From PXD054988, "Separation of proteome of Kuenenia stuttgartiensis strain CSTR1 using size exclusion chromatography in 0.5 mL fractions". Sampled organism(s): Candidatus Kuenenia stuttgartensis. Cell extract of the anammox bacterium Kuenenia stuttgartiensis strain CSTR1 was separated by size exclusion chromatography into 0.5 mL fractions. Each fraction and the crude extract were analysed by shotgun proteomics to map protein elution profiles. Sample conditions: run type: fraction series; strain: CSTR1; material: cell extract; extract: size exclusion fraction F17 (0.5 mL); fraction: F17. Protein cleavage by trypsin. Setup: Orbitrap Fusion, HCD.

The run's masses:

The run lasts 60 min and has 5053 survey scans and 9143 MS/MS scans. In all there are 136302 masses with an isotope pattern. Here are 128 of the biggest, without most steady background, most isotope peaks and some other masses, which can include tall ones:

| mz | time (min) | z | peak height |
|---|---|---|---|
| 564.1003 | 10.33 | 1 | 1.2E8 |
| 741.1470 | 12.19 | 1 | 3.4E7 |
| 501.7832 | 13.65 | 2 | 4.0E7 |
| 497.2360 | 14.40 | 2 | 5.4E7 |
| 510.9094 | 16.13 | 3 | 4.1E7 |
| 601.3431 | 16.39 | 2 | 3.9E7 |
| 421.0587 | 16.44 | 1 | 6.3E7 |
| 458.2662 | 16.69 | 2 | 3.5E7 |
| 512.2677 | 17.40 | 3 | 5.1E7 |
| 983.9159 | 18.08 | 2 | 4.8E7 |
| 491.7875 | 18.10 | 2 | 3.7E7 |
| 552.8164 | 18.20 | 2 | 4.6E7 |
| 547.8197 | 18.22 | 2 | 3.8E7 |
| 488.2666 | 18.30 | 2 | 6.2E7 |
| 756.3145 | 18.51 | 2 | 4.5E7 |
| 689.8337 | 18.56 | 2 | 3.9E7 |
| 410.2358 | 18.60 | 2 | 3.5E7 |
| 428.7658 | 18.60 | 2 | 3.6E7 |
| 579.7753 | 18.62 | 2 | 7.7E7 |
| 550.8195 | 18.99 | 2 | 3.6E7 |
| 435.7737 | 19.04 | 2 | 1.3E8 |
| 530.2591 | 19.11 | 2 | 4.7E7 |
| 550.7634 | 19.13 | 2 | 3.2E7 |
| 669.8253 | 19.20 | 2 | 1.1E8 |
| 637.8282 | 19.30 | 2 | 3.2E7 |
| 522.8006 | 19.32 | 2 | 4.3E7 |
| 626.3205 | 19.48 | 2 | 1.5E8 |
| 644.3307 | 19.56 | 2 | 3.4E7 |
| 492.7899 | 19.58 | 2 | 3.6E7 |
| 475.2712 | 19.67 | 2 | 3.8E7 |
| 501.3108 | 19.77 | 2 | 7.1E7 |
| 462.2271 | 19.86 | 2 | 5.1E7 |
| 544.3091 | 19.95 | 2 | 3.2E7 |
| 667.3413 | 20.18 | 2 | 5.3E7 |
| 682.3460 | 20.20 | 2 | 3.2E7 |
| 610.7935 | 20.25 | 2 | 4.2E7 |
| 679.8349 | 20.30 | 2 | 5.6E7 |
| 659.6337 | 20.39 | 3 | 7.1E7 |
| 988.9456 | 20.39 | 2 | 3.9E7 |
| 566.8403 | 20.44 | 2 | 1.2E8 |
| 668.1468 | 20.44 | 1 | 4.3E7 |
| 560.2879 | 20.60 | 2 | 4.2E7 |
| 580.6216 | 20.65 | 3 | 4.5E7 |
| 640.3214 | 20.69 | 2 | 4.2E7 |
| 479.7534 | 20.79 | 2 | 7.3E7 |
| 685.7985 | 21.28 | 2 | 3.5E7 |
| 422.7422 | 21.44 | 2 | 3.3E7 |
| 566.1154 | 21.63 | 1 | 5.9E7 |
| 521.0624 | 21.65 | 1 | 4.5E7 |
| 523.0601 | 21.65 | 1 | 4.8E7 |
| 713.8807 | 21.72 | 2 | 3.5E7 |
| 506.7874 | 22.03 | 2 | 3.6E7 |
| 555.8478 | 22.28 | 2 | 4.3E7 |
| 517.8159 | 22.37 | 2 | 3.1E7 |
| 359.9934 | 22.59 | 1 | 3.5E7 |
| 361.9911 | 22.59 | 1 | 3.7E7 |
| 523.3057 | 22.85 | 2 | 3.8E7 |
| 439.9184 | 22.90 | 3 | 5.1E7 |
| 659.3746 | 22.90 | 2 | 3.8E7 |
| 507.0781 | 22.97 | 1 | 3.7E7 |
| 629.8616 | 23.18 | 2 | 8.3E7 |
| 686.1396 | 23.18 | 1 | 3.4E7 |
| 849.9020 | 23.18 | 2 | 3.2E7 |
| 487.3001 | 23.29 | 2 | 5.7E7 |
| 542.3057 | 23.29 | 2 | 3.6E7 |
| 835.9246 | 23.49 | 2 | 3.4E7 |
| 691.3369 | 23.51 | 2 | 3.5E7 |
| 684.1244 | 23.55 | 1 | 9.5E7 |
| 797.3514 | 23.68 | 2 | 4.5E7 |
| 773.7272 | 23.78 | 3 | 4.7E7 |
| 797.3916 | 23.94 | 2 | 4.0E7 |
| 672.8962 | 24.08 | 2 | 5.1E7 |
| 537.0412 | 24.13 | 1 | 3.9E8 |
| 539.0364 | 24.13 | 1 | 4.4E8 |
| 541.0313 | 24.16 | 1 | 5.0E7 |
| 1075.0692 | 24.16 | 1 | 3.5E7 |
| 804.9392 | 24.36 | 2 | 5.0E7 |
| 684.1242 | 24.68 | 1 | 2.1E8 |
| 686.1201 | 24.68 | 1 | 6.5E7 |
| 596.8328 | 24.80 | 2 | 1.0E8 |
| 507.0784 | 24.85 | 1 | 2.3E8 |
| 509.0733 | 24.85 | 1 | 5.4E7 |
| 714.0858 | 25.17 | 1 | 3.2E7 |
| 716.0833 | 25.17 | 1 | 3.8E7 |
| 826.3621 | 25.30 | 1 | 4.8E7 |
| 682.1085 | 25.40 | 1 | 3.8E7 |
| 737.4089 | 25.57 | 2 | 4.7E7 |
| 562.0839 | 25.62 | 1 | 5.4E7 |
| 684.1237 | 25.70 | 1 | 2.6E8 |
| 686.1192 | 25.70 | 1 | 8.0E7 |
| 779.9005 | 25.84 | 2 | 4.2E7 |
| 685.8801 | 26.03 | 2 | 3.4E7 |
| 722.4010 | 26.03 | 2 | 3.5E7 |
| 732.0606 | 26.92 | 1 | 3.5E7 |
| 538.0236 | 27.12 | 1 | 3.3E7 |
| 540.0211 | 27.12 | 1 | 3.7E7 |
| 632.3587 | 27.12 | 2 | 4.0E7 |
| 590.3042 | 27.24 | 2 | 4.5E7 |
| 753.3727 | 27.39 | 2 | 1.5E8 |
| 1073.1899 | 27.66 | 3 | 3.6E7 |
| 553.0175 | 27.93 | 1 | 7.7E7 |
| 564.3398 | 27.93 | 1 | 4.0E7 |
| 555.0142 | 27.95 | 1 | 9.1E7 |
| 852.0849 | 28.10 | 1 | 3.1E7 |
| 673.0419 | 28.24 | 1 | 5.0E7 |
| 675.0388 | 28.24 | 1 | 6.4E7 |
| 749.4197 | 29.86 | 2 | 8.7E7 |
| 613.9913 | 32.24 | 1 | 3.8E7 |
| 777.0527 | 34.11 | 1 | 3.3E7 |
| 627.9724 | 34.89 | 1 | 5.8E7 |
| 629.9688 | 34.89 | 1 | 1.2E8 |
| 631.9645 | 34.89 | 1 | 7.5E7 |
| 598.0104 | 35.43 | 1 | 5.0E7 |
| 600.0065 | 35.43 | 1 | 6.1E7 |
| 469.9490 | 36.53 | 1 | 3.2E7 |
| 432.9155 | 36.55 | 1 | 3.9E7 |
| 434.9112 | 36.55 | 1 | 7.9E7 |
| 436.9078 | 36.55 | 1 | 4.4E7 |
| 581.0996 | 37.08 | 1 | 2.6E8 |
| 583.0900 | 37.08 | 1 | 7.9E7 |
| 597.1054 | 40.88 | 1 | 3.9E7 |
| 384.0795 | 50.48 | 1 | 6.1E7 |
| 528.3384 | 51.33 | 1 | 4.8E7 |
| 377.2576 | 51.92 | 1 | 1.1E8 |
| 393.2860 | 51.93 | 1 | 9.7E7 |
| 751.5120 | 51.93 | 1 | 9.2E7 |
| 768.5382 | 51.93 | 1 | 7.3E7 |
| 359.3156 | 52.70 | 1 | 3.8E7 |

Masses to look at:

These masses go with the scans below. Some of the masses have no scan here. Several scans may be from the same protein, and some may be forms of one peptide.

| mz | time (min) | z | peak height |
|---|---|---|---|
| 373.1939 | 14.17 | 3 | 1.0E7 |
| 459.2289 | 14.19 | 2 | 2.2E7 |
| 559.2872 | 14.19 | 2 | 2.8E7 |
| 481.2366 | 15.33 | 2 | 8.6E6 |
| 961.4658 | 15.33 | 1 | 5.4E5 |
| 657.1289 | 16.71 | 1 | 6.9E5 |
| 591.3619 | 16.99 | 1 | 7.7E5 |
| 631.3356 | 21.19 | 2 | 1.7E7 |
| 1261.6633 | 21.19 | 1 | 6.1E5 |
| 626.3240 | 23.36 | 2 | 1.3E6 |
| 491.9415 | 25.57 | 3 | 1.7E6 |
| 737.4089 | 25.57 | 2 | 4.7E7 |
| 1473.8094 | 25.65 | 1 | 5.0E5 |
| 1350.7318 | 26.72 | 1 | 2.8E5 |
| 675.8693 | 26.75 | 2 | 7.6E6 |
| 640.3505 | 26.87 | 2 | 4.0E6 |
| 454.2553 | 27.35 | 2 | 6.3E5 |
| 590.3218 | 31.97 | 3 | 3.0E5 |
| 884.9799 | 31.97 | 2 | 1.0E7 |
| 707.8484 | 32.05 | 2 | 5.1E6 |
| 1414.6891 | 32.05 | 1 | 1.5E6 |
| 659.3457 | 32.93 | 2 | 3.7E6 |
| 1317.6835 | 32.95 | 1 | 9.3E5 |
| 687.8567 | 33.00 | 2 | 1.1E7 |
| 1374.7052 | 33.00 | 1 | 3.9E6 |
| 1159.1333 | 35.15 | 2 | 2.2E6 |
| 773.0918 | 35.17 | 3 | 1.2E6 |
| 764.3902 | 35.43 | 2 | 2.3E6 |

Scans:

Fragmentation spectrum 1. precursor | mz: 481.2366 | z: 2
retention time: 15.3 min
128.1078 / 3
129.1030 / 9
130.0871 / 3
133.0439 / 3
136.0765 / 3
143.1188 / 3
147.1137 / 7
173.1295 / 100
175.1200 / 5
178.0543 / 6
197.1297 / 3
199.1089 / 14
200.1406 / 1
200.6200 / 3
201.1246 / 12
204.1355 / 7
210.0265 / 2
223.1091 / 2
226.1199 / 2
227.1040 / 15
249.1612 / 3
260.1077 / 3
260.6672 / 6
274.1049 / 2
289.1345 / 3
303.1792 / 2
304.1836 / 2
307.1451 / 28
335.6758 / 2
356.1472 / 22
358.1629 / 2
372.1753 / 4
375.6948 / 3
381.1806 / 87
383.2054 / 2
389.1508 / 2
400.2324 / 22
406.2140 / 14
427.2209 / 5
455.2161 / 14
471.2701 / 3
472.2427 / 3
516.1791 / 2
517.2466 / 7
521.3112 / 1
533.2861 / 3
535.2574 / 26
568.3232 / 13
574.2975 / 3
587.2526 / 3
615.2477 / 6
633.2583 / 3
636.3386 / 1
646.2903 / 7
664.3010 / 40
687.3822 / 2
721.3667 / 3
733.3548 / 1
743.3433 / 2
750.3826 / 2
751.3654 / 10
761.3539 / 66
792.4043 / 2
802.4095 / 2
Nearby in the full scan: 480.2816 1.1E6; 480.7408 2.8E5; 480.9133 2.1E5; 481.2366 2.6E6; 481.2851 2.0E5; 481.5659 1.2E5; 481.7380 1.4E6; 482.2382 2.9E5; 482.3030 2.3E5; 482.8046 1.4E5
Annotation:
y1-H2O: 129.1030
y1-NH3: 130.0871
C(cam) immonium: 133.0439
y1: 147.1137
a2: 173.1295
internal PE-CO: 199.1089
b2: 201.1246
internal PE: 227.1040
internal VC[Carbamidomethyl]: 260.1077
y2-H2O: 289.1345
y2: 307.1451
internal PEE: 356.1472
internal EEV: 358.1629
y6-H2O++: 372.1753
y6++: 381.1806
internal EVC[Carbamidomethyl]: 389.1508
y3: 406.2140
b4: 427.2209
internal PEEV: 455.2161
y4-H2O: 517.2466
y4: 535.2574
internal PEEVC[Carbamidomethyl]: 615.2477
y5-H2O: 646.2903
y5: 664.3010
y6-H2O: 743.3433
y6: 761.3539
Suggested sequence: SIPEEVC[Carbamidomethyl]K
Reliability: 0.99
Close rivals: none close
From: LL-diaminopimelate aminotransferase (dapC, Q1Q3U7, Kuenenia stuttgartiensis)

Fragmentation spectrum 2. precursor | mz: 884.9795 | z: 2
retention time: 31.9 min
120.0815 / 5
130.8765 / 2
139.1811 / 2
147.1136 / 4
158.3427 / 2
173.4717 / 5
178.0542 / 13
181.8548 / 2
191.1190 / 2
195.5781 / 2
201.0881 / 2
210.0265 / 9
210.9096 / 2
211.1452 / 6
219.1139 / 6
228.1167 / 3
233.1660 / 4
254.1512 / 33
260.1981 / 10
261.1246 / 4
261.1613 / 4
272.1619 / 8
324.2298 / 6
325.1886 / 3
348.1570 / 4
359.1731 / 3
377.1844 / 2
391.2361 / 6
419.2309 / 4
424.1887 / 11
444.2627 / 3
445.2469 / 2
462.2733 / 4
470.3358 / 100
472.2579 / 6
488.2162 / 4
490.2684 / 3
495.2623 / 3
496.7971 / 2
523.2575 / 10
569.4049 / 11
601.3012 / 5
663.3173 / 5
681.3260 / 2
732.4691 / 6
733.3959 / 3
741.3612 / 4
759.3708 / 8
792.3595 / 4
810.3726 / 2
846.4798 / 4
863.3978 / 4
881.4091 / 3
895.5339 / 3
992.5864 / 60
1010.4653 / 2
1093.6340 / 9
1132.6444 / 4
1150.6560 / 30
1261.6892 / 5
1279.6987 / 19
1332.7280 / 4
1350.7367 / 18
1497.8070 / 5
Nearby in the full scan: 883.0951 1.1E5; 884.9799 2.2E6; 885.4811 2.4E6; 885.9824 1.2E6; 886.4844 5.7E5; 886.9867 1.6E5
Annotation:
F immonium: 120.0815
y1: 147.1136
internal FA-CO: 191.1190
internal AE: 201.0881
internal PL: 211.1452
internal FA: 219.1139
internal LF-CO: 233.1660
b3-H2O: 254.1512
y2: 260.1981
internal PY: 261.1246
internal LF: 261.1613
b3: 272.1619
internal PLL: 324.2298
internal FAE: 348.1570
a4: 391.2361
b4: 419.2309
internal PYY: 424.1887
a5: 462.2733
y4: 470.3358
b5-H2O: 472.2579
b5: 490.2684
y8++: 496.7971
internal PYYV: 523.2575
y5: 569.4049
b6-H2O: 601.3012
y6: 732.4691
internal PYYVPL: 733.3959
b8-H2O: 759.3708
y7: 895.5339
y8: 992.5864
y9: 1093.6340
y10-H2O: 1132.6444
y10: 1150.6560
y11-H2O: 1261.6892
y11: 1279.6987
y12-H2O: 1332.7280
y12: 1350.7367
y13: 1497.8070
Suggested sequence: GTLFAEGTPYYVPLLK
Reliability: 0.99
Close rivals: none close
From: LL-diaminopimelate aminotransferase (dapC, Q1Q3U7, Kuenenia stuttgartiensis)

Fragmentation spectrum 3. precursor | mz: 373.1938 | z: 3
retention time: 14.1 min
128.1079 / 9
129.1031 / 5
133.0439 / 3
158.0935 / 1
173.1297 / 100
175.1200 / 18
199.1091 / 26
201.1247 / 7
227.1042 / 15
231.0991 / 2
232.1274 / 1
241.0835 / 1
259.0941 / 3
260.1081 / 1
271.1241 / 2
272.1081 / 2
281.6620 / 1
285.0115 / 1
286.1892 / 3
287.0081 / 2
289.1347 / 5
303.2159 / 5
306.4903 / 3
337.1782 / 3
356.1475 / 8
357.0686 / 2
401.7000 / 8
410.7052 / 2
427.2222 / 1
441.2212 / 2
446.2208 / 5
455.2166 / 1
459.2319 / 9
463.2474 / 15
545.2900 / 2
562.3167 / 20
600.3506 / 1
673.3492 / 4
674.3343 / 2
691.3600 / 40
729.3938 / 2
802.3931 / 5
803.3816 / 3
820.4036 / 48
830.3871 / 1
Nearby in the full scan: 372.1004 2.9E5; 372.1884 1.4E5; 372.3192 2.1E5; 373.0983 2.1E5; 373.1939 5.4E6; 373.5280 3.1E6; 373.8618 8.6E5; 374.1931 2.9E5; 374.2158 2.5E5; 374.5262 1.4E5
Relative to scan 1, this peptide measures about 156.10 Da heavier. Shared peaks include that scan's b2 and b4. Moved by the same mass: scan 1's y1 to 303.2159 (y2 here), y2 to 463.2474 (y3 here), y3 to 562.3167 (y4 here), y4 to 691.3600 (y5 here), y5 to 820.4036 (y6 here).
Annotation:
C(cam) immonium: 133.0439
y1-NH3: 158.0935
a2: 173.1297
y1: 175.1200
internal PE-CO: 199.1091
b2: 201.1247
internal PE: 227.1042
internal EE-CO: 231.0991
y3++: 232.1274
internal EE-H2O: 241.0835
internal EE: 259.0941
internal VC[Carbamidomethyl]: 260.1081
y4++: 281.6620
y2-NH3: 286.1892
internal C[Carbamidomethyl]K: 289.1347
y2: 303.2159
y7+++: 306.4903
y5-H2O++: 337.1782
internal PEE: 356.1475
y6-H2O++: 401.7000
y6++: 410.7052
b4: 427.2222
y3-NH3: 446.2208
internal PEEV: 455.2166
y7++: 459.2319
y3: 463.2474
y4-NH3: 545.2900
y4: 562.3167
y5-H2O: 673.3492
y5-NH3: 674.3343
y5: 691.3600
y6-H2O: 802.3931
y6-NH3: 803.3816
y6: 820.4036
Suggested sequence: SIPEEVC[Carbamidomethyl]KR
Reliability: 0.99
Close rivals: none close
From: LL-diaminopimelate aminotransferase (dapC, Q1Q3U7, Kuenenia stuttgartiensis)

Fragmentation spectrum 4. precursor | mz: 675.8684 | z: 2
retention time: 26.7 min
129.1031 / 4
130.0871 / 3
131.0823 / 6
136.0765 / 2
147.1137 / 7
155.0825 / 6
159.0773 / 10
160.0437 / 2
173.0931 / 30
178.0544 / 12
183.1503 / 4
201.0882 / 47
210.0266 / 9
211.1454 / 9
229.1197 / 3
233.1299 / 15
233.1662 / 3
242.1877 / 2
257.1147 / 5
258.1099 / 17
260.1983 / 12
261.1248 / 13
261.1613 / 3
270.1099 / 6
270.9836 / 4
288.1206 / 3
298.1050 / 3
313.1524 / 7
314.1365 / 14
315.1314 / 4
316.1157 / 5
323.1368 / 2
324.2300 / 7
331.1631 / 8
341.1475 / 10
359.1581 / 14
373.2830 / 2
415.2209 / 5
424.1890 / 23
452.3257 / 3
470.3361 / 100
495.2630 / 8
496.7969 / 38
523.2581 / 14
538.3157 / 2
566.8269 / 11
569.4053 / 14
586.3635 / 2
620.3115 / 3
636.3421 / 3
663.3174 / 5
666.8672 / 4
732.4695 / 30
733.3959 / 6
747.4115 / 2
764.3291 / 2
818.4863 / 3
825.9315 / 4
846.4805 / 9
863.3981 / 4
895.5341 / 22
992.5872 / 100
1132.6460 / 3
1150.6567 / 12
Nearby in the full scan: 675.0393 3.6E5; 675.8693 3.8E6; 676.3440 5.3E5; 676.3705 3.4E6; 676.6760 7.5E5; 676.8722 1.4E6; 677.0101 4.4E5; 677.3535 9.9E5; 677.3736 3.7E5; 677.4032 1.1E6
Relative to scan 2, this peptide measures about 418.22 Da lighter. Recurring here: scan 2's y2, y4, y5, y6, y7, y8, y8++ and y10.
Annotation:
y1-H2O: 129.1031
y1-NH3: 130.0871
internal GT-CO: 131.0823
Y immonium: 136.0765
y1: 147.1137
internal GT: 159.0773
a2: 173.0931
internal PL-CO: 183.1503
b2: 201.0882
internal PL: 211.1454
internal PY-CO: 233.1299
y2-H2O: 242.1877
b3: 258.1099
y2: 260.1983
internal PY: 261.1248
internal EGT-H2O: 270.1099
internal EGT: 288.1206
internal PLL: 324.2300
a4: 331.1631
b4-H2O: 341.1475
b4: 359.1581
y3: 373.2830
internal PYY: 424.1890
y4-H2O: 452.3257
y4: 470.3361
y8++: 496.7969
internal PYYV: 523.2581
y9-H2O++: 538.3157
y10-H2O++: 566.8269
y5: 569.4053
internal PYYVP: 620.3115
precursor-H2O++: 666.8672
y6: 732.4695
internal PYYVPL: 733.3959
b7-H2O: 764.3291
b8-H2O: 863.3981
y7: 895.5341
y8: 992.5872
y10-H2O: 1132.6460
y10: 1150.6567
Suggested sequence: AEGTPYYVPLLK
Reliability: 0.99
Close rivals: none close
From: LL-diaminopimelate aminotransferase (dapC, Q1Q3U7, Kuenenia stuttgartiensis)

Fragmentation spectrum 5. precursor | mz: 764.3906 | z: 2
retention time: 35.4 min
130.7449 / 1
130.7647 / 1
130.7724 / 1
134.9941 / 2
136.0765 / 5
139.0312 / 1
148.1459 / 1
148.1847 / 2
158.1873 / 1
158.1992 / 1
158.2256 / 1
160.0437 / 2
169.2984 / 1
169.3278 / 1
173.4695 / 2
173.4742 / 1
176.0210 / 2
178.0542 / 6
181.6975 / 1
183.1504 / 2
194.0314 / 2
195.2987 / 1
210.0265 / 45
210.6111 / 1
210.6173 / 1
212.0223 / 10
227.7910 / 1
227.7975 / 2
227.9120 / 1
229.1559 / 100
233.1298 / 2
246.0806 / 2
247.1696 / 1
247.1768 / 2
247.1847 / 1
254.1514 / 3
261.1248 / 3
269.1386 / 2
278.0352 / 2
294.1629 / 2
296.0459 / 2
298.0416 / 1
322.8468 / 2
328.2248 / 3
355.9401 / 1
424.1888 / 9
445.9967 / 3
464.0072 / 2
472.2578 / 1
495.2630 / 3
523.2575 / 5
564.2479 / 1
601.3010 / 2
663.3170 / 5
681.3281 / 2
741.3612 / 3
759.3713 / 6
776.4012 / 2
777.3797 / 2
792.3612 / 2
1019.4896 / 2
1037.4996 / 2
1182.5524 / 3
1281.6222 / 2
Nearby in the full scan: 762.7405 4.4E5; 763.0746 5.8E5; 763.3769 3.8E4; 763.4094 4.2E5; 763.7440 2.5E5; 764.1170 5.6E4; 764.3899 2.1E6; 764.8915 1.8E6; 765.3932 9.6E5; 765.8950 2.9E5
Annotation:
Y immonium: 136.0765
y2: 229.1559
internal PY-CO: 233.1298
b3-H2O: 254.1514
internal PY: 261.1248
y3: 328.2248
internal PYY: 424.1888
b5-H2O: 472.2578
internal PYYV: 523.2575
b6-H2O: 601.3010
b8-H2O: 759.3713
b8: 777.3797
b10-H2O: 1019.4896
b10: 1037.4996
b11-H2O: 1182.5524
b12-H2O: 1281.6222
Suggested sequence: GTLFAEGTPYYVPL
Reliability: 0.80
Close rivals: other [0.20]
From: LL-diaminopimelate aminotransferase (dapC, Q1Q3U7, Kuenenia stuttgartiensis), if the peptide is right

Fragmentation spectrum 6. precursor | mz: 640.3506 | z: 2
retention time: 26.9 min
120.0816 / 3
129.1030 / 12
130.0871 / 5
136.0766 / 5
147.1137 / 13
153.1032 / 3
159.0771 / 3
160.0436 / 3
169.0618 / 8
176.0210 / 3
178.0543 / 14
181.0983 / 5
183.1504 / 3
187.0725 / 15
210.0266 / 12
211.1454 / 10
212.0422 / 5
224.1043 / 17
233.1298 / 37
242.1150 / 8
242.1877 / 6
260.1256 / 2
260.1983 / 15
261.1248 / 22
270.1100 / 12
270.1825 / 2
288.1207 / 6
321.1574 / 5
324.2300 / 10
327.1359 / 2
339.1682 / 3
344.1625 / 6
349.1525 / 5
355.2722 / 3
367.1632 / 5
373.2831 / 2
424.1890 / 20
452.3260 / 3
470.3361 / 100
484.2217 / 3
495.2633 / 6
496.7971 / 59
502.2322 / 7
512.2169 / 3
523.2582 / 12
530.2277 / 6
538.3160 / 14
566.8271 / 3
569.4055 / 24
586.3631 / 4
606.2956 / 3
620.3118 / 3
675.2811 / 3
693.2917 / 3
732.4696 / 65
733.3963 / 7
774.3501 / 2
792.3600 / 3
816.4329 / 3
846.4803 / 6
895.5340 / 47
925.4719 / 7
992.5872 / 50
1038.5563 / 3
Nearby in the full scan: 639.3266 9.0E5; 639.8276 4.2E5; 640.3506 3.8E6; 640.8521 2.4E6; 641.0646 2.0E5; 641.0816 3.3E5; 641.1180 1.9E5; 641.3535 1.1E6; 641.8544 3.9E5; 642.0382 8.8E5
Against scan 4, the neutral mass is about 71.04 Da lighter. The peaks in common include scan 4's y2, y3, y4, y5, y6, y7, y8 and y8++. Shifted by that mass: scan 4's b3 to 187.0725 (b2 here), b4 to 288.1207 (b3 here).
Annotation:
y1-H2O: 129.1030
y1-NH3: 130.0871
Y immonium: 136.0766
y1: 147.1137
a2: 159.0771
b2-H2O: 169.0618
internal PL-CO: 183.1504
b2: 187.0725
internal PL: 211.1454
internal PY-CO: 233.1298
y2-H2O: 242.1877
a3: 260.1256
y2: 260.1983
internal PY: 261.1248
b3-H2O: 270.1100
b3: 288.1207
internal PLL: 324.2300
internal YY: 327.1359
y3-H2O: 355.2722
b4-H2O: 367.1632
y3: 373.2831
internal PYY: 424.1890
y4-H2O: 452.3260
y4: 470.3361
y8++: 496.7971
internal PYYV: 523.2582
b5-H2O: 530.2277
y9-H2O++: 538.3160
y10-H2O++: 566.8271
y5: 569.4055
internal PYYVP: 620.3118
b6-H2O: 693.2917
y6: 732.4696
internal PYYVPL: 733.3963
b7-H2O: 792.3600
y7: 895.5340
y8: 992.5872
Suggested sequence: EGTPYYVPLLK
Reliability: 0.99
Close rivals: none close
From: LL-diaminopimelate aminotransferase (dapC, Q1Q3U7, Kuenenia stuttgartiensis)

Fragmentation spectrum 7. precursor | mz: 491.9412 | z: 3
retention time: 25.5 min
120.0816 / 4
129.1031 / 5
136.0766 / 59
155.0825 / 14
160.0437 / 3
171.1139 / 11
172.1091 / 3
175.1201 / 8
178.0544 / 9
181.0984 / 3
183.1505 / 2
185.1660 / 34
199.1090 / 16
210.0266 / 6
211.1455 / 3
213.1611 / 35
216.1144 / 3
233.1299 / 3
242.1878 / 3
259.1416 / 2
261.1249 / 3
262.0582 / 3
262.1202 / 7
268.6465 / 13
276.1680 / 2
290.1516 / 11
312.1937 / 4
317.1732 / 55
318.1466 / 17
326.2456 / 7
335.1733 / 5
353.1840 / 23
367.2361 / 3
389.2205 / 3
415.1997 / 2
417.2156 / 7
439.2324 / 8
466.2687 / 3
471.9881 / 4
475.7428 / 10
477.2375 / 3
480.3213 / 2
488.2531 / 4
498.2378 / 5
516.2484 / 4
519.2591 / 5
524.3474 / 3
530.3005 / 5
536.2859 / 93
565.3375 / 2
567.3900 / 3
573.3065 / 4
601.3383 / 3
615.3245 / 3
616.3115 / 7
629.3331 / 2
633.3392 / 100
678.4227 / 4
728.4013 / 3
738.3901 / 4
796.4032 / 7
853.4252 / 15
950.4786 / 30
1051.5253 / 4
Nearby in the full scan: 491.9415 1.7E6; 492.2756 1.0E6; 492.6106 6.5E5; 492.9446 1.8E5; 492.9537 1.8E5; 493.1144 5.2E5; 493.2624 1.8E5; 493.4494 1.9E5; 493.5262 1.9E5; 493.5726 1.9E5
Annotation:
Y immonium: 136.0766
internal PG: 155.0825
internal PT-CO: 171.1139
y1: 175.1201
internal PT-H2O: 181.0984
internal IP-CO: 183.1505
a2: 185.1660
internal PT: 199.1090
internal IP: 211.1455
b2: 213.1611
internal YP-CO: 233.1299
y2-NH3: 259.1416
internal YP: 261.1249
y4++: 268.6465
y2: 276.1680
internal IPT: 312.1937
y5++: 317.1732
internal PGY: 318.1466
b3: 326.2456
internal PTPG: 353.1840
internal PGYP: 415.1997
y3: 439.2324
y8++: 475.7428
internal PTPGY: 516.2484
y4-NH3: 519.2591
b5: 524.3474
y4: 536.2859
y5-H2O: 615.3245
y5-NH3: 616.3115
y5: 633.3392
b7: 678.4227
y6: 796.4032
y7: 853.4252
y8: 950.4786
y9: 1051.5253
Suggested sequence: VIIPTPGYPPYTR
Reliability: 0.99
Close rivals: none close
From: LL-diaminopimelate aminotransferase (dapC, Q1Q3U7, Kuenenia stuttgartiensis)

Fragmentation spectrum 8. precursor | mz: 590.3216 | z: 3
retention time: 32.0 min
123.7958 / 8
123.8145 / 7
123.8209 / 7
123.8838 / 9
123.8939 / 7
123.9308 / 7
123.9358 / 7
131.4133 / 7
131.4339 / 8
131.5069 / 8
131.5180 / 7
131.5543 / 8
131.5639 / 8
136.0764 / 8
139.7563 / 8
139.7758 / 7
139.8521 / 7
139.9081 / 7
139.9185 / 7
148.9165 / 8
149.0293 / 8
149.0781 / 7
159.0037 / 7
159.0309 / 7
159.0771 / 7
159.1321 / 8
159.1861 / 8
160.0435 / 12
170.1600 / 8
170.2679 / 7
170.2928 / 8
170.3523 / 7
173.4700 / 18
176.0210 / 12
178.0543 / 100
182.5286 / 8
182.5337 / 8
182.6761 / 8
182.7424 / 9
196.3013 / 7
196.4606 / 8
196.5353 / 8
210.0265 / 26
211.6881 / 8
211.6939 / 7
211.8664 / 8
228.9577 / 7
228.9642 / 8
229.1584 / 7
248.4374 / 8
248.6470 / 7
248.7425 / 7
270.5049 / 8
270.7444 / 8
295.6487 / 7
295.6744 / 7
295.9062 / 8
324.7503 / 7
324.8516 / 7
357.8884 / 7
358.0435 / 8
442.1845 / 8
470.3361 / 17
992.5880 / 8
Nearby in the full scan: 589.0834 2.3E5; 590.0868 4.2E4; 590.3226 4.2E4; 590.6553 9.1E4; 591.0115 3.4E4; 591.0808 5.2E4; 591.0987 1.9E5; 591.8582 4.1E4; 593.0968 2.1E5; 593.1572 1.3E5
Annotation:
Y immonium: 136.0764
b2: 159.0771
y4: 470.3361
y8: 992.5880
Suggested sequence: GTLFAEGTPYYVPLLK
Reliability: 0.60
Close rivals: other [0.40]
From: LL-diaminopimelate aminotransferase (dapC, Q1Q3U7, Kuenenia stuttgartiensis), if the peptide is right

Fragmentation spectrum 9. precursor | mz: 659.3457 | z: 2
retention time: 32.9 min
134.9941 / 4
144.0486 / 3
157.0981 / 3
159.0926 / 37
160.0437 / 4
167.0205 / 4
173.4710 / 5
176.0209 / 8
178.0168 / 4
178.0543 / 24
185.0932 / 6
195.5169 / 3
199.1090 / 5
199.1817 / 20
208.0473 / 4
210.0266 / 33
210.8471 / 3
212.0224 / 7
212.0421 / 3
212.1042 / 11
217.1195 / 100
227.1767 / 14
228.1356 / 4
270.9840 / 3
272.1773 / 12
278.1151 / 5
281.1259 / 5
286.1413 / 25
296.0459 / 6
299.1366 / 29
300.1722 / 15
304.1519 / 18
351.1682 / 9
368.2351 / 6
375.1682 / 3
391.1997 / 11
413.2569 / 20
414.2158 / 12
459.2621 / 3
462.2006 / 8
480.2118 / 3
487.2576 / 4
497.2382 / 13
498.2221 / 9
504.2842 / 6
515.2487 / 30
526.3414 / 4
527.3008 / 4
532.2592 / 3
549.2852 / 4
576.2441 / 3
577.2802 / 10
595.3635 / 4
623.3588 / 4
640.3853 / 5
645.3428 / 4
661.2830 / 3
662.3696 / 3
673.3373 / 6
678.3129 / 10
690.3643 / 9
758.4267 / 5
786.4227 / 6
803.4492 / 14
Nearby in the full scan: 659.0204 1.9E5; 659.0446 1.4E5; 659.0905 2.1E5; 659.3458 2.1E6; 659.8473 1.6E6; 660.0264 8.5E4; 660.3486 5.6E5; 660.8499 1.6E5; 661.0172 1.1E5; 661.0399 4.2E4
Annotation:
internal SP-CO: 157.0981
W immonium: 159.0926
internal SP: 185.0932
y2-H2O: 199.1090
a2: 199.1817
internal PN: 212.1042
y2: 217.1195
b2: 227.1767
internal LN: 228.1356
internal LW-CO: 272.1773
internal NY: 278.1151
internal PNS-H2O: 281.1259
y3-H2O: 286.1413
internal PNS: 299.1366
internal LW: 300.1722
y3: 304.1519
internal NYP: 375.1682
internal LNY: 391.1997
b3: 413.2569
internal WLN: 414.2158
internal YPNS: 462.2006
y5-H2O: 497.2382
y5-NH3: 498.2221
y5: 515.2487
b4: 526.3414
internal LWLN: 527.3008
internal WLNY: 577.2802
b5-NH3: 623.3588
b5: 640.3853
y6-NH3: 661.2830
y6: 678.3129
b6-NH3: 786.4227
b6: 803.4492
Suggested sequence: ILWLNYPNSPT
Reliability: 0.99
Close rivals: none close
From: LL-diaminopimelate aminotransferase (dapC, Q1Q3U7, Kuenenia stuttgartiensis)

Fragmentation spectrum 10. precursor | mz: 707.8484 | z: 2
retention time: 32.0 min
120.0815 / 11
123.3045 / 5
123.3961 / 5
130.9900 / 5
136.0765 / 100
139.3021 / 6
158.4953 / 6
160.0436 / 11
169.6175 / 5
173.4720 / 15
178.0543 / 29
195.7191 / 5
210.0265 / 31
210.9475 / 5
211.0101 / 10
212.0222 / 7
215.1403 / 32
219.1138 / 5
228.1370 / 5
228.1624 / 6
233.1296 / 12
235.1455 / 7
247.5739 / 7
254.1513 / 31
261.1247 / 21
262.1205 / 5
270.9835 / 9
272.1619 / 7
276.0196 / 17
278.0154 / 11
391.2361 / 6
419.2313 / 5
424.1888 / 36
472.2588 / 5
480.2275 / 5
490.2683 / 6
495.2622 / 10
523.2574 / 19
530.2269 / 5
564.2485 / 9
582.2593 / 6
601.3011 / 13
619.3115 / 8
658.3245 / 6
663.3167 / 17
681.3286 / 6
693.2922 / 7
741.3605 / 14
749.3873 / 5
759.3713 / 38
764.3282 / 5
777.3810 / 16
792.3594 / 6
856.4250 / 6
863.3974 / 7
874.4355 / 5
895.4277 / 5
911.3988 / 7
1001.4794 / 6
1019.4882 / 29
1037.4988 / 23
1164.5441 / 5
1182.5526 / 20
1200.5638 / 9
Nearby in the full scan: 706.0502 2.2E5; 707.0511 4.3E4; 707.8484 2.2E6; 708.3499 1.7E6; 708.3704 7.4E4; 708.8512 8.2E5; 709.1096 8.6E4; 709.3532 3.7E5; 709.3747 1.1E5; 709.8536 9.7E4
Relative to scan 2, the neutral mass is about 354.26 Da lighter. Shared peaks include that scan's b3, b4 and b5. Moved by the same mass: that scan's y5 to 215.1403 (y2 here).
Annotation:
F immonium: 120.0815
Y immonium: 136.0765
y2: 215.1403
internal FA: 219.1138
internal PY-CO: 233.1296
b3-H2O: 254.1513
internal PY: 261.1247
b3: 272.1619
a4: 391.2361
b4: 419.2313
internal PYY: 424.1888
b5-H2O: 472.2588
b5: 490.2683
y4-H2O: 523.2574
b6-H2O: 601.3011
b6: 619.3115
b7-H2O: 658.3245
a8: 749.3873
b8-H2O: 759.3713
b8: 777.3810
b9-H2O: 856.4250
b9: 874.4355
b10-H2O: 1019.4882
b10: 1037.4988
b11-H2O: 1182.5526
b11: 1200.5638
Suggested sequence: GTLFAEGTPYYVP
Reliability: 0.99
Close rivals: none close
From: LL-diaminopimelate aminotransferase (dapC, Q1Q3U7, Kuenenia stuttgartiensis)

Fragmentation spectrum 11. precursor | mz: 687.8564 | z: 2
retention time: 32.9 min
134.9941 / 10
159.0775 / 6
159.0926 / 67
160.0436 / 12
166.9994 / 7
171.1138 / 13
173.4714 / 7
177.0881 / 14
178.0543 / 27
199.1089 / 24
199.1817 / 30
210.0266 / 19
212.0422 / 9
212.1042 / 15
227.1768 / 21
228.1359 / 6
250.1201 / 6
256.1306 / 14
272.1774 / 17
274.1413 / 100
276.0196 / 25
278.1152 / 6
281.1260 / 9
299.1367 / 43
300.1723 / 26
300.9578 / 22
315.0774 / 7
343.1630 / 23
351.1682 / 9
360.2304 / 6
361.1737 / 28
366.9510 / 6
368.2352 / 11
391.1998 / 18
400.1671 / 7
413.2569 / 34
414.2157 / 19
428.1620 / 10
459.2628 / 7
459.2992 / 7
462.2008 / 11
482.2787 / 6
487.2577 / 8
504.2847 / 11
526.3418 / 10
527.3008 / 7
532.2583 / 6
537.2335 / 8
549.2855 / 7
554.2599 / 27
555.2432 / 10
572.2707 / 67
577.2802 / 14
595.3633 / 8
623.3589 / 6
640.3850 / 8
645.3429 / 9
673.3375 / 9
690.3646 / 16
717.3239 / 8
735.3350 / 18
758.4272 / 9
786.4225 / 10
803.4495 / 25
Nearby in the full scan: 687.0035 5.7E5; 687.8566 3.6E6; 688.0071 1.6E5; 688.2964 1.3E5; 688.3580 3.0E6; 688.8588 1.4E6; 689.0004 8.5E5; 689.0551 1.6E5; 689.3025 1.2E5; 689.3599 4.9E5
Relative to scan 9, the neutral mass is about 57.02 Da heavier. Recurring here: scan 9's b2, b3, b4, b5 and b6. Shifted by that mass: that scan's y2 to 274.1413 (y3 here), y3 to 361.1737 (y4 here), y5 to 572.2707 (y6 here), y6 to 735.3350 (y7 here).
Annotation:
y2-H2O: 159.0775
W immonium: 159.0926
internal PT-CO: 171.1138
y2: 177.0881
internal PT: 199.1089
a2: 199.1817
internal PN: 212.1042
b2: 227.1768
internal LN: 228.1359
internal NY-CO: 250.1201
y3-H2O: 256.1306
internal LW-CO: 272.1774
y3: 274.1413
internal NY: 278.1152
internal PNS-H2O: 281.1260
internal PNS: 299.1367
internal LW: 300.1723
y4-H2O: 343.1630
y4: 361.1737
internal LNY: 391.1998
b3: 413.2569
internal WLN: 414.2157
internal YPNS: 462.2008
b4: 526.3418
internal LWLN: 527.3008
y6-H2O: 554.2599
y6-NH3: 555.2432
y6: 572.2707
internal WLNY: 577.2802
b5-NH3: 623.3589
b5: 640.3850
y7-H2O: 717.3239
y7: 735.3350
b6-NH3: 786.4225
b6: 803.4495
Suggested sequence: ILWLNYPNSPTG
Reliability: 0.99
Close rivals: none close
From: LL-diaminopimelate aminotransferase (dapC, Q1Q3U7, Kuenenia stuttgartiensis)

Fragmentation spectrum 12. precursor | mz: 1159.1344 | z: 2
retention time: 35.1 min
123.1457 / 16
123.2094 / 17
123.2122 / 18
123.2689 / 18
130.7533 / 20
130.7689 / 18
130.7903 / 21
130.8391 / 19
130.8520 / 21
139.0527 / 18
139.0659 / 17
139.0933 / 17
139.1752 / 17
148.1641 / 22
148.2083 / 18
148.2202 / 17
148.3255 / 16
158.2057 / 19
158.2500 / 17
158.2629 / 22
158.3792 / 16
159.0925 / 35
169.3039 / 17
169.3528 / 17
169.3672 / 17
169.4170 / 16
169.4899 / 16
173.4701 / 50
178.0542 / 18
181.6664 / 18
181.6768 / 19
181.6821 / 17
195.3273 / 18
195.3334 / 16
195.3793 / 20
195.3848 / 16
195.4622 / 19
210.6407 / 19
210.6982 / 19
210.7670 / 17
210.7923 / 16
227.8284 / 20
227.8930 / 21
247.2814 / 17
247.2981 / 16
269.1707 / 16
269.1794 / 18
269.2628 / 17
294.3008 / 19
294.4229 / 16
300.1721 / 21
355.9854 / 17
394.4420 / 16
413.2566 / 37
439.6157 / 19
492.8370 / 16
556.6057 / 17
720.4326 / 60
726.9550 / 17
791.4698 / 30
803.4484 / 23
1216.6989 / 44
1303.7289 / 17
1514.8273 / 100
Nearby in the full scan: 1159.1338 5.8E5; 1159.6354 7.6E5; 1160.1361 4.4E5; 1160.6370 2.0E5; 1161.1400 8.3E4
Compared with scan 11, this peptide measures about 942.56 Da heavier. The peaks in common include that scan's b3 and b6. Moved by the same mass: that scan's y3 to 1216.6989 (y12 here), y4 to 1303.7289 (y13 here), y6 to 1514.8273 (y15 here).
Annotation:
W immonium: 159.0925
b3: 413.2566
y6: 720.4326
y7: 791.4698
b6: 803.4484
y12: 1216.6989
y13: 1303.7289
y15: 1514.8273
Suggested sequence: ILWLNYPNSPTGAVAPLSYLK
Reliability: 0.90
Close rivals: none close
From: LL-diaminopimelate aminotransferase (dapC, Q1Q3U7, Kuenenia stuttgartiensis)

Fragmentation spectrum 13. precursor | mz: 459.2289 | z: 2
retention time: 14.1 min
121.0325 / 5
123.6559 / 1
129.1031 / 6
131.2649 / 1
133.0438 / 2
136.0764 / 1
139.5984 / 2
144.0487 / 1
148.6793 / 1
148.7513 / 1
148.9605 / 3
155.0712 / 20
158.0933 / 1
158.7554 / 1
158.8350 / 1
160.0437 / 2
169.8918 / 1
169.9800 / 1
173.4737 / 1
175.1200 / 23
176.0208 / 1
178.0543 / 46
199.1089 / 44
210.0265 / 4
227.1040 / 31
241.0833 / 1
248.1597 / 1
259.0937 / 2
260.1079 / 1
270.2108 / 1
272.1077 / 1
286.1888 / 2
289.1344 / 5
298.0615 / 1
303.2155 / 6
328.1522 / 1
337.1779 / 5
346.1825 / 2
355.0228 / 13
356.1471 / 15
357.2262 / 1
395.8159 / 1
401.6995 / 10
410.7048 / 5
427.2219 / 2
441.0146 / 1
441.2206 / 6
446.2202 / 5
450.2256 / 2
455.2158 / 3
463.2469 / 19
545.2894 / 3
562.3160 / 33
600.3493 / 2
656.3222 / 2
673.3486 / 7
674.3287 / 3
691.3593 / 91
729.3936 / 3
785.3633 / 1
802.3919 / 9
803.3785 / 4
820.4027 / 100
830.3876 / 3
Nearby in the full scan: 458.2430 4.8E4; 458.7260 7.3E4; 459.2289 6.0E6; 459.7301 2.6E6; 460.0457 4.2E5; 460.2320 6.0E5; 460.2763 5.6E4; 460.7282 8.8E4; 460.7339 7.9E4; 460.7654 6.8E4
Against scan 3, this peptide measures about 200.12 Da lighter. The two peak together, so the shorter may have broken off the longer in the ion source. Shared peaks include that scan's y1, y2, y3, y4, y5, y6 and y6++. Shifted by that mass: scan 3's b4 to 227.1040 (b2 here).
Annotation:
C(cam) immonium: 133.0438
y1-NH3: 158.0933
y1: 175.1200
a2: 199.1089
b2: 227.1040
internal EE-H2O: 241.0833
internal EE: 259.0937
internal VC[Carbamidomethyl]: 260.1079
y2-NH3: 286.1888
internal C[Carbamidomethyl]K: 289.1344
y2: 303.2155
a3: 328.1522
y5-H2O++: 337.1779
y5++: 346.1825
b3: 356.1471
y6-H2O++: 401.6995
y6++: 410.7048
a4: 427.2219
y3-NH3: 446.2202
precursor-H2O++: 450.2256
b4: 455.2158
y3: 463.2469
y4-NH3: 545.2894
y4: 562.3160
y5-H2O: 673.3486
y5-NH3: 674.3287
y5: 691.3593
y6-H2O: 802.3919
y6-NH3: 803.3785
y6: 820.4027
Suggested sequence: PEEVC[Carbamidomethyl]KR
Reliability: 0.99
Close rivals: none close
From: LL-diaminopimelate aminotransferase (dapC, Q1Q3U7, Kuenenia stuttgartiensis)

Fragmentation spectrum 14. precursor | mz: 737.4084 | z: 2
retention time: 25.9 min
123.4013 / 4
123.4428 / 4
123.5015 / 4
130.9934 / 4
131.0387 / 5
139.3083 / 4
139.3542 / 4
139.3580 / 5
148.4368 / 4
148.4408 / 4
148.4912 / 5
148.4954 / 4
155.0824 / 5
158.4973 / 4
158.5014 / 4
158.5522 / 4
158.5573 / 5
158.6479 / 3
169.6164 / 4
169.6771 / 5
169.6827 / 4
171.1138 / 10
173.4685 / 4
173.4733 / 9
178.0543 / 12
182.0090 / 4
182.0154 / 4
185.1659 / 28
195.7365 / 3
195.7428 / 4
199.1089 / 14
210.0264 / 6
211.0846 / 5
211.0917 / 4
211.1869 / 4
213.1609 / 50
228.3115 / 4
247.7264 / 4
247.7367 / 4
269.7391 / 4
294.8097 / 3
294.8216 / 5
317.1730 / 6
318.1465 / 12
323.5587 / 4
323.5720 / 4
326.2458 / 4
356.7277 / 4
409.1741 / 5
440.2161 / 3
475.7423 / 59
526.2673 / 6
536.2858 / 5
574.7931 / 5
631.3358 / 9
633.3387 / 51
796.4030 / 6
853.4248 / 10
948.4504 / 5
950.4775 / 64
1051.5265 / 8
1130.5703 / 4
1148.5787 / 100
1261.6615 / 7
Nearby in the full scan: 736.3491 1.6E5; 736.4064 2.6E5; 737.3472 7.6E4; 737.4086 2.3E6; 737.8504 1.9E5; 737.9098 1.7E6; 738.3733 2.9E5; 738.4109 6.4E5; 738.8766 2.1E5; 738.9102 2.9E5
The same neutral mass as scan 7, at another charge and at about the same time. The peaks in common include scan 7's b3, y4, y5, y6, y7, y8, y8++ and y9.
Annotation:
internal PG: 155.0824
internal PT-CO: 171.1138
a2: 185.1659
internal PT: 199.1089
b2: 213.1609
internal PGY: 318.1465
b3: 326.2458
y8++: 475.7423
y9++: 526.2673
y4: 536.2858
y10++: 574.7931
y11++: 631.3358
y5: 633.3387
y6: 796.4030
y7: 853.4248
y8: 950.4775
y9: 1051.5265
y10-H2O: 1130.5703
y10: 1148.5787
y11: 1261.6615
Suggested sequence: VIIPTPGYPPYTR
Reliability: 0.99
Close rivals: none close
From: LL-diaminopimelate aminotransferase (dapC, Q1Q3U7, Kuenenia stuttgartiensis)

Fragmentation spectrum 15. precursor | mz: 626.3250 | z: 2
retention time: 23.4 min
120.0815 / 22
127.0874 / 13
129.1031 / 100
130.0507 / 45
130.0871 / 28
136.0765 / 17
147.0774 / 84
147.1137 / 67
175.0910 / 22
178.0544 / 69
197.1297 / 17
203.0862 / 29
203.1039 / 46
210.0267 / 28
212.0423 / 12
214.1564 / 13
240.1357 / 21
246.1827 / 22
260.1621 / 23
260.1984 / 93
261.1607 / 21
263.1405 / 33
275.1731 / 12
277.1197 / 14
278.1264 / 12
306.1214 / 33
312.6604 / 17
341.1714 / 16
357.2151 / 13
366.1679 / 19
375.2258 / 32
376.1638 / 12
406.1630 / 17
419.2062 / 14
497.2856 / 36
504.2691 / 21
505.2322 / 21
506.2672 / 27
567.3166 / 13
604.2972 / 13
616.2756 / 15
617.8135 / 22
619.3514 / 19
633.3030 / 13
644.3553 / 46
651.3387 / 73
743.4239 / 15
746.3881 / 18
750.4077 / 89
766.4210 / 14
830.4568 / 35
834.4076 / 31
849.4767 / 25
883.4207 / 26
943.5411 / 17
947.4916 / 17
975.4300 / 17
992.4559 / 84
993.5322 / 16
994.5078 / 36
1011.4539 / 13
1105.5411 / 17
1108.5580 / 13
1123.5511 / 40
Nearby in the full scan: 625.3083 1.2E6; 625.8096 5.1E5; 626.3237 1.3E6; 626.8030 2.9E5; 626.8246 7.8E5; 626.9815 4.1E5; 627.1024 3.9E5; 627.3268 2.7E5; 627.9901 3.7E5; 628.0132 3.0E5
Annotation:
F immonium: 120.0815
y1-H2O: 129.1031
y1-NH3: 130.0871
y1: 147.1137
b2-H2O: 240.1357
y2: 260.1984
y3-H2O: 357.2151
y3: 375.2258
internal NNF: 376.1638
y4: 506.2672
b5-NH3: 616.2756
precursor-NH3++: 617.8135
y5: 619.3514
b5: 633.3030
b6: 746.3881
y6: 766.4210
b8-NH3: 975.4300
b8: 992.4559
y8: 994.5078
b9: 1105.5411
y9: 1123.5511
Suggested sequence: KENNFLMDLK
Reliability: 0.99
Close rivals: none close
From: LL-diaminopimelate aminotransferase (dapC, Q1Q3U7, Kuenenia stuttgartiensis)

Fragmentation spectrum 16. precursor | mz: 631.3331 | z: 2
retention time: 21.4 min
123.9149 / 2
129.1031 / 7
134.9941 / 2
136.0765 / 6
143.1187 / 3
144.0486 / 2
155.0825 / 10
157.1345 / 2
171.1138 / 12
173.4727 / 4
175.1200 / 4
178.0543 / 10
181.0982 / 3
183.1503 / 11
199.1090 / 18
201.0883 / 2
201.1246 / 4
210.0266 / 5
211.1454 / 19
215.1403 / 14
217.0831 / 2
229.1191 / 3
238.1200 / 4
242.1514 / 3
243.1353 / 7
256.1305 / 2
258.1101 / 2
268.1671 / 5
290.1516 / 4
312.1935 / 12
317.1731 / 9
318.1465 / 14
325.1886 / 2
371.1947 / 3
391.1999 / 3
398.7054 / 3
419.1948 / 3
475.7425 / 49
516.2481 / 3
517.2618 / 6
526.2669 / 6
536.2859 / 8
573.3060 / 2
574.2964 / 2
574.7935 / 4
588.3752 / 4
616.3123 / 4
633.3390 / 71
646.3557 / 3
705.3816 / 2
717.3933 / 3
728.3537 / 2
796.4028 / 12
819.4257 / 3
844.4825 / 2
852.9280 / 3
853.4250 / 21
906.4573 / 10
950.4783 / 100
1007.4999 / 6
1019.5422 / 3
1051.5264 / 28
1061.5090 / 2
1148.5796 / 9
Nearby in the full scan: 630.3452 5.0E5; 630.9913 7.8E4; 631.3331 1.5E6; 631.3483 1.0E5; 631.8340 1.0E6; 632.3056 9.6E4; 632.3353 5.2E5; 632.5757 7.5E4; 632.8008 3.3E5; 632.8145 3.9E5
Relative to scan 7, this peptide measures about 212.15 Da lighter. Recurring here: that scan's y4, y5, y5++, y6, y7, y8, y8++ and y9. Moved by the same mass: scan 7's b5 to 312.1935 (b3 here).
Annotation:
Y immonium: 136.0765
internal PG: 155.0825
internal PT-CO: 171.1138
y1: 175.1200
internal PT-H2O: 181.0982
a2: 183.1503
internal PT: 199.1090
b2: 211.1454
internal TPG-H2O: 238.1200
internal TPG: 256.1305
b3: 312.1935
y5++: 317.1731
internal PGY: 318.1465
y6++: 398.7054
internal TPGY: 419.1948
y8++: 475.7425
internal PTPGY: 516.2481
y9-H2O++: 517.2618
y9++: 526.2669
y4: 536.2859
y10++: 574.7935
y5-NH3: 616.3123
y5: 633.3390
y6: 796.4028
y7: 853.4250
y8: 950.4783
y9: 1051.5264
y10: 1148.5796
Suggested sequence: IPTPGYPPYTR
Reliability: 0.99
Close rivals: none close
From: LL-diaminopimelate aminotransferase (dapC, Q1Q3U7, Kuenenia stuttgartiensis)

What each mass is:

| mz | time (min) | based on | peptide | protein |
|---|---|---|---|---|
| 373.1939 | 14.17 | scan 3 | SIPEEVC[Carbamidomethyl]KR | dapC |
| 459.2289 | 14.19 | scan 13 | PEEVC[Carbamidomethyl]KR | dapC |
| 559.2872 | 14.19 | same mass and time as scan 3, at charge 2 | SIPEEVC[Carbamidomethyl]KR | dapC |
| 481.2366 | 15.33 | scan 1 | SIPEEVC[Carbamidomethyl]K | dapC |
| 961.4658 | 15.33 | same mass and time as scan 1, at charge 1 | SIPEEVC[Carbamidomethyl]K | dapC |
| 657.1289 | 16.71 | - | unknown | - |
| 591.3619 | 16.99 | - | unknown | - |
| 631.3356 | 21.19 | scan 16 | IPTPGYPPYTR | dapC |
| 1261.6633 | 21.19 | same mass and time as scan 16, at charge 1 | IPTPGYPPYTR | dapC |
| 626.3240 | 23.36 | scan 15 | KENNFLMDLK | dapC |
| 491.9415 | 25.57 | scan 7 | VIIPTPGYPPYTR | dapC |
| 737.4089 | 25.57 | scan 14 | VIIPTPGYPPYTR | dapC |
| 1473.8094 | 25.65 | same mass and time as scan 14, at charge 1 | VIIPTPGYPPYTR | dapC |
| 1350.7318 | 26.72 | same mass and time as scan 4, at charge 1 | AEGTPYYVPLLK | dapC |
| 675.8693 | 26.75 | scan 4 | AEGTPYYVPLLK | dapC |
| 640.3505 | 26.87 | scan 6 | EGTPYYVPLLK | dapC |
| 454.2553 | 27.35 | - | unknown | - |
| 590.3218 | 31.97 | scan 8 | GTLFAEGTPYYVPLLK (uncertain) | dapC, if the peptide is right |
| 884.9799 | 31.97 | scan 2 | GTLFAEGTPYYVPLLK | dapC |
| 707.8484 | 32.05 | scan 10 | GTLFAEGTPYYVP | dapC |
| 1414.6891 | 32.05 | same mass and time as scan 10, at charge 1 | GTLFAEGTPYYVP | dapC |
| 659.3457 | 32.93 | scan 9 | ILWLNYPNSPT | dapC |
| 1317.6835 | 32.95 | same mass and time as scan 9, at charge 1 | ILWLNYPNSPT | dapC |
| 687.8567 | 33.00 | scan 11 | ILWLNYPNSPTG | dapC |
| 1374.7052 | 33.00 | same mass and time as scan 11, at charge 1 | ILWLNYPNSPTG | dapC |
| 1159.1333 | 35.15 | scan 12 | ILWLNYPNSPTGAVAPLSYLK | dapC |
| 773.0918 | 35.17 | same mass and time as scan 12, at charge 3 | ILWLNYPNSPTGAVAPLSYLK | dapC |
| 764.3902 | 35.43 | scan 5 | GTLFAEGTPYYVPL (uncertain) | dapC, if the peptide is right |

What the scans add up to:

- Scans 1, 2, 3, 4, 6, 7, 9, 10, 11, 12, 13, 14, 15 and 16: 13 peptides of LL-diaminopimelate aminotransferase (dapC, Q1Q3U7, Kuenenia stuttgartiensis). These scans cover residues 121-167 and 170-190 of its 395 residues. Scans 5 and 8 may belong here too.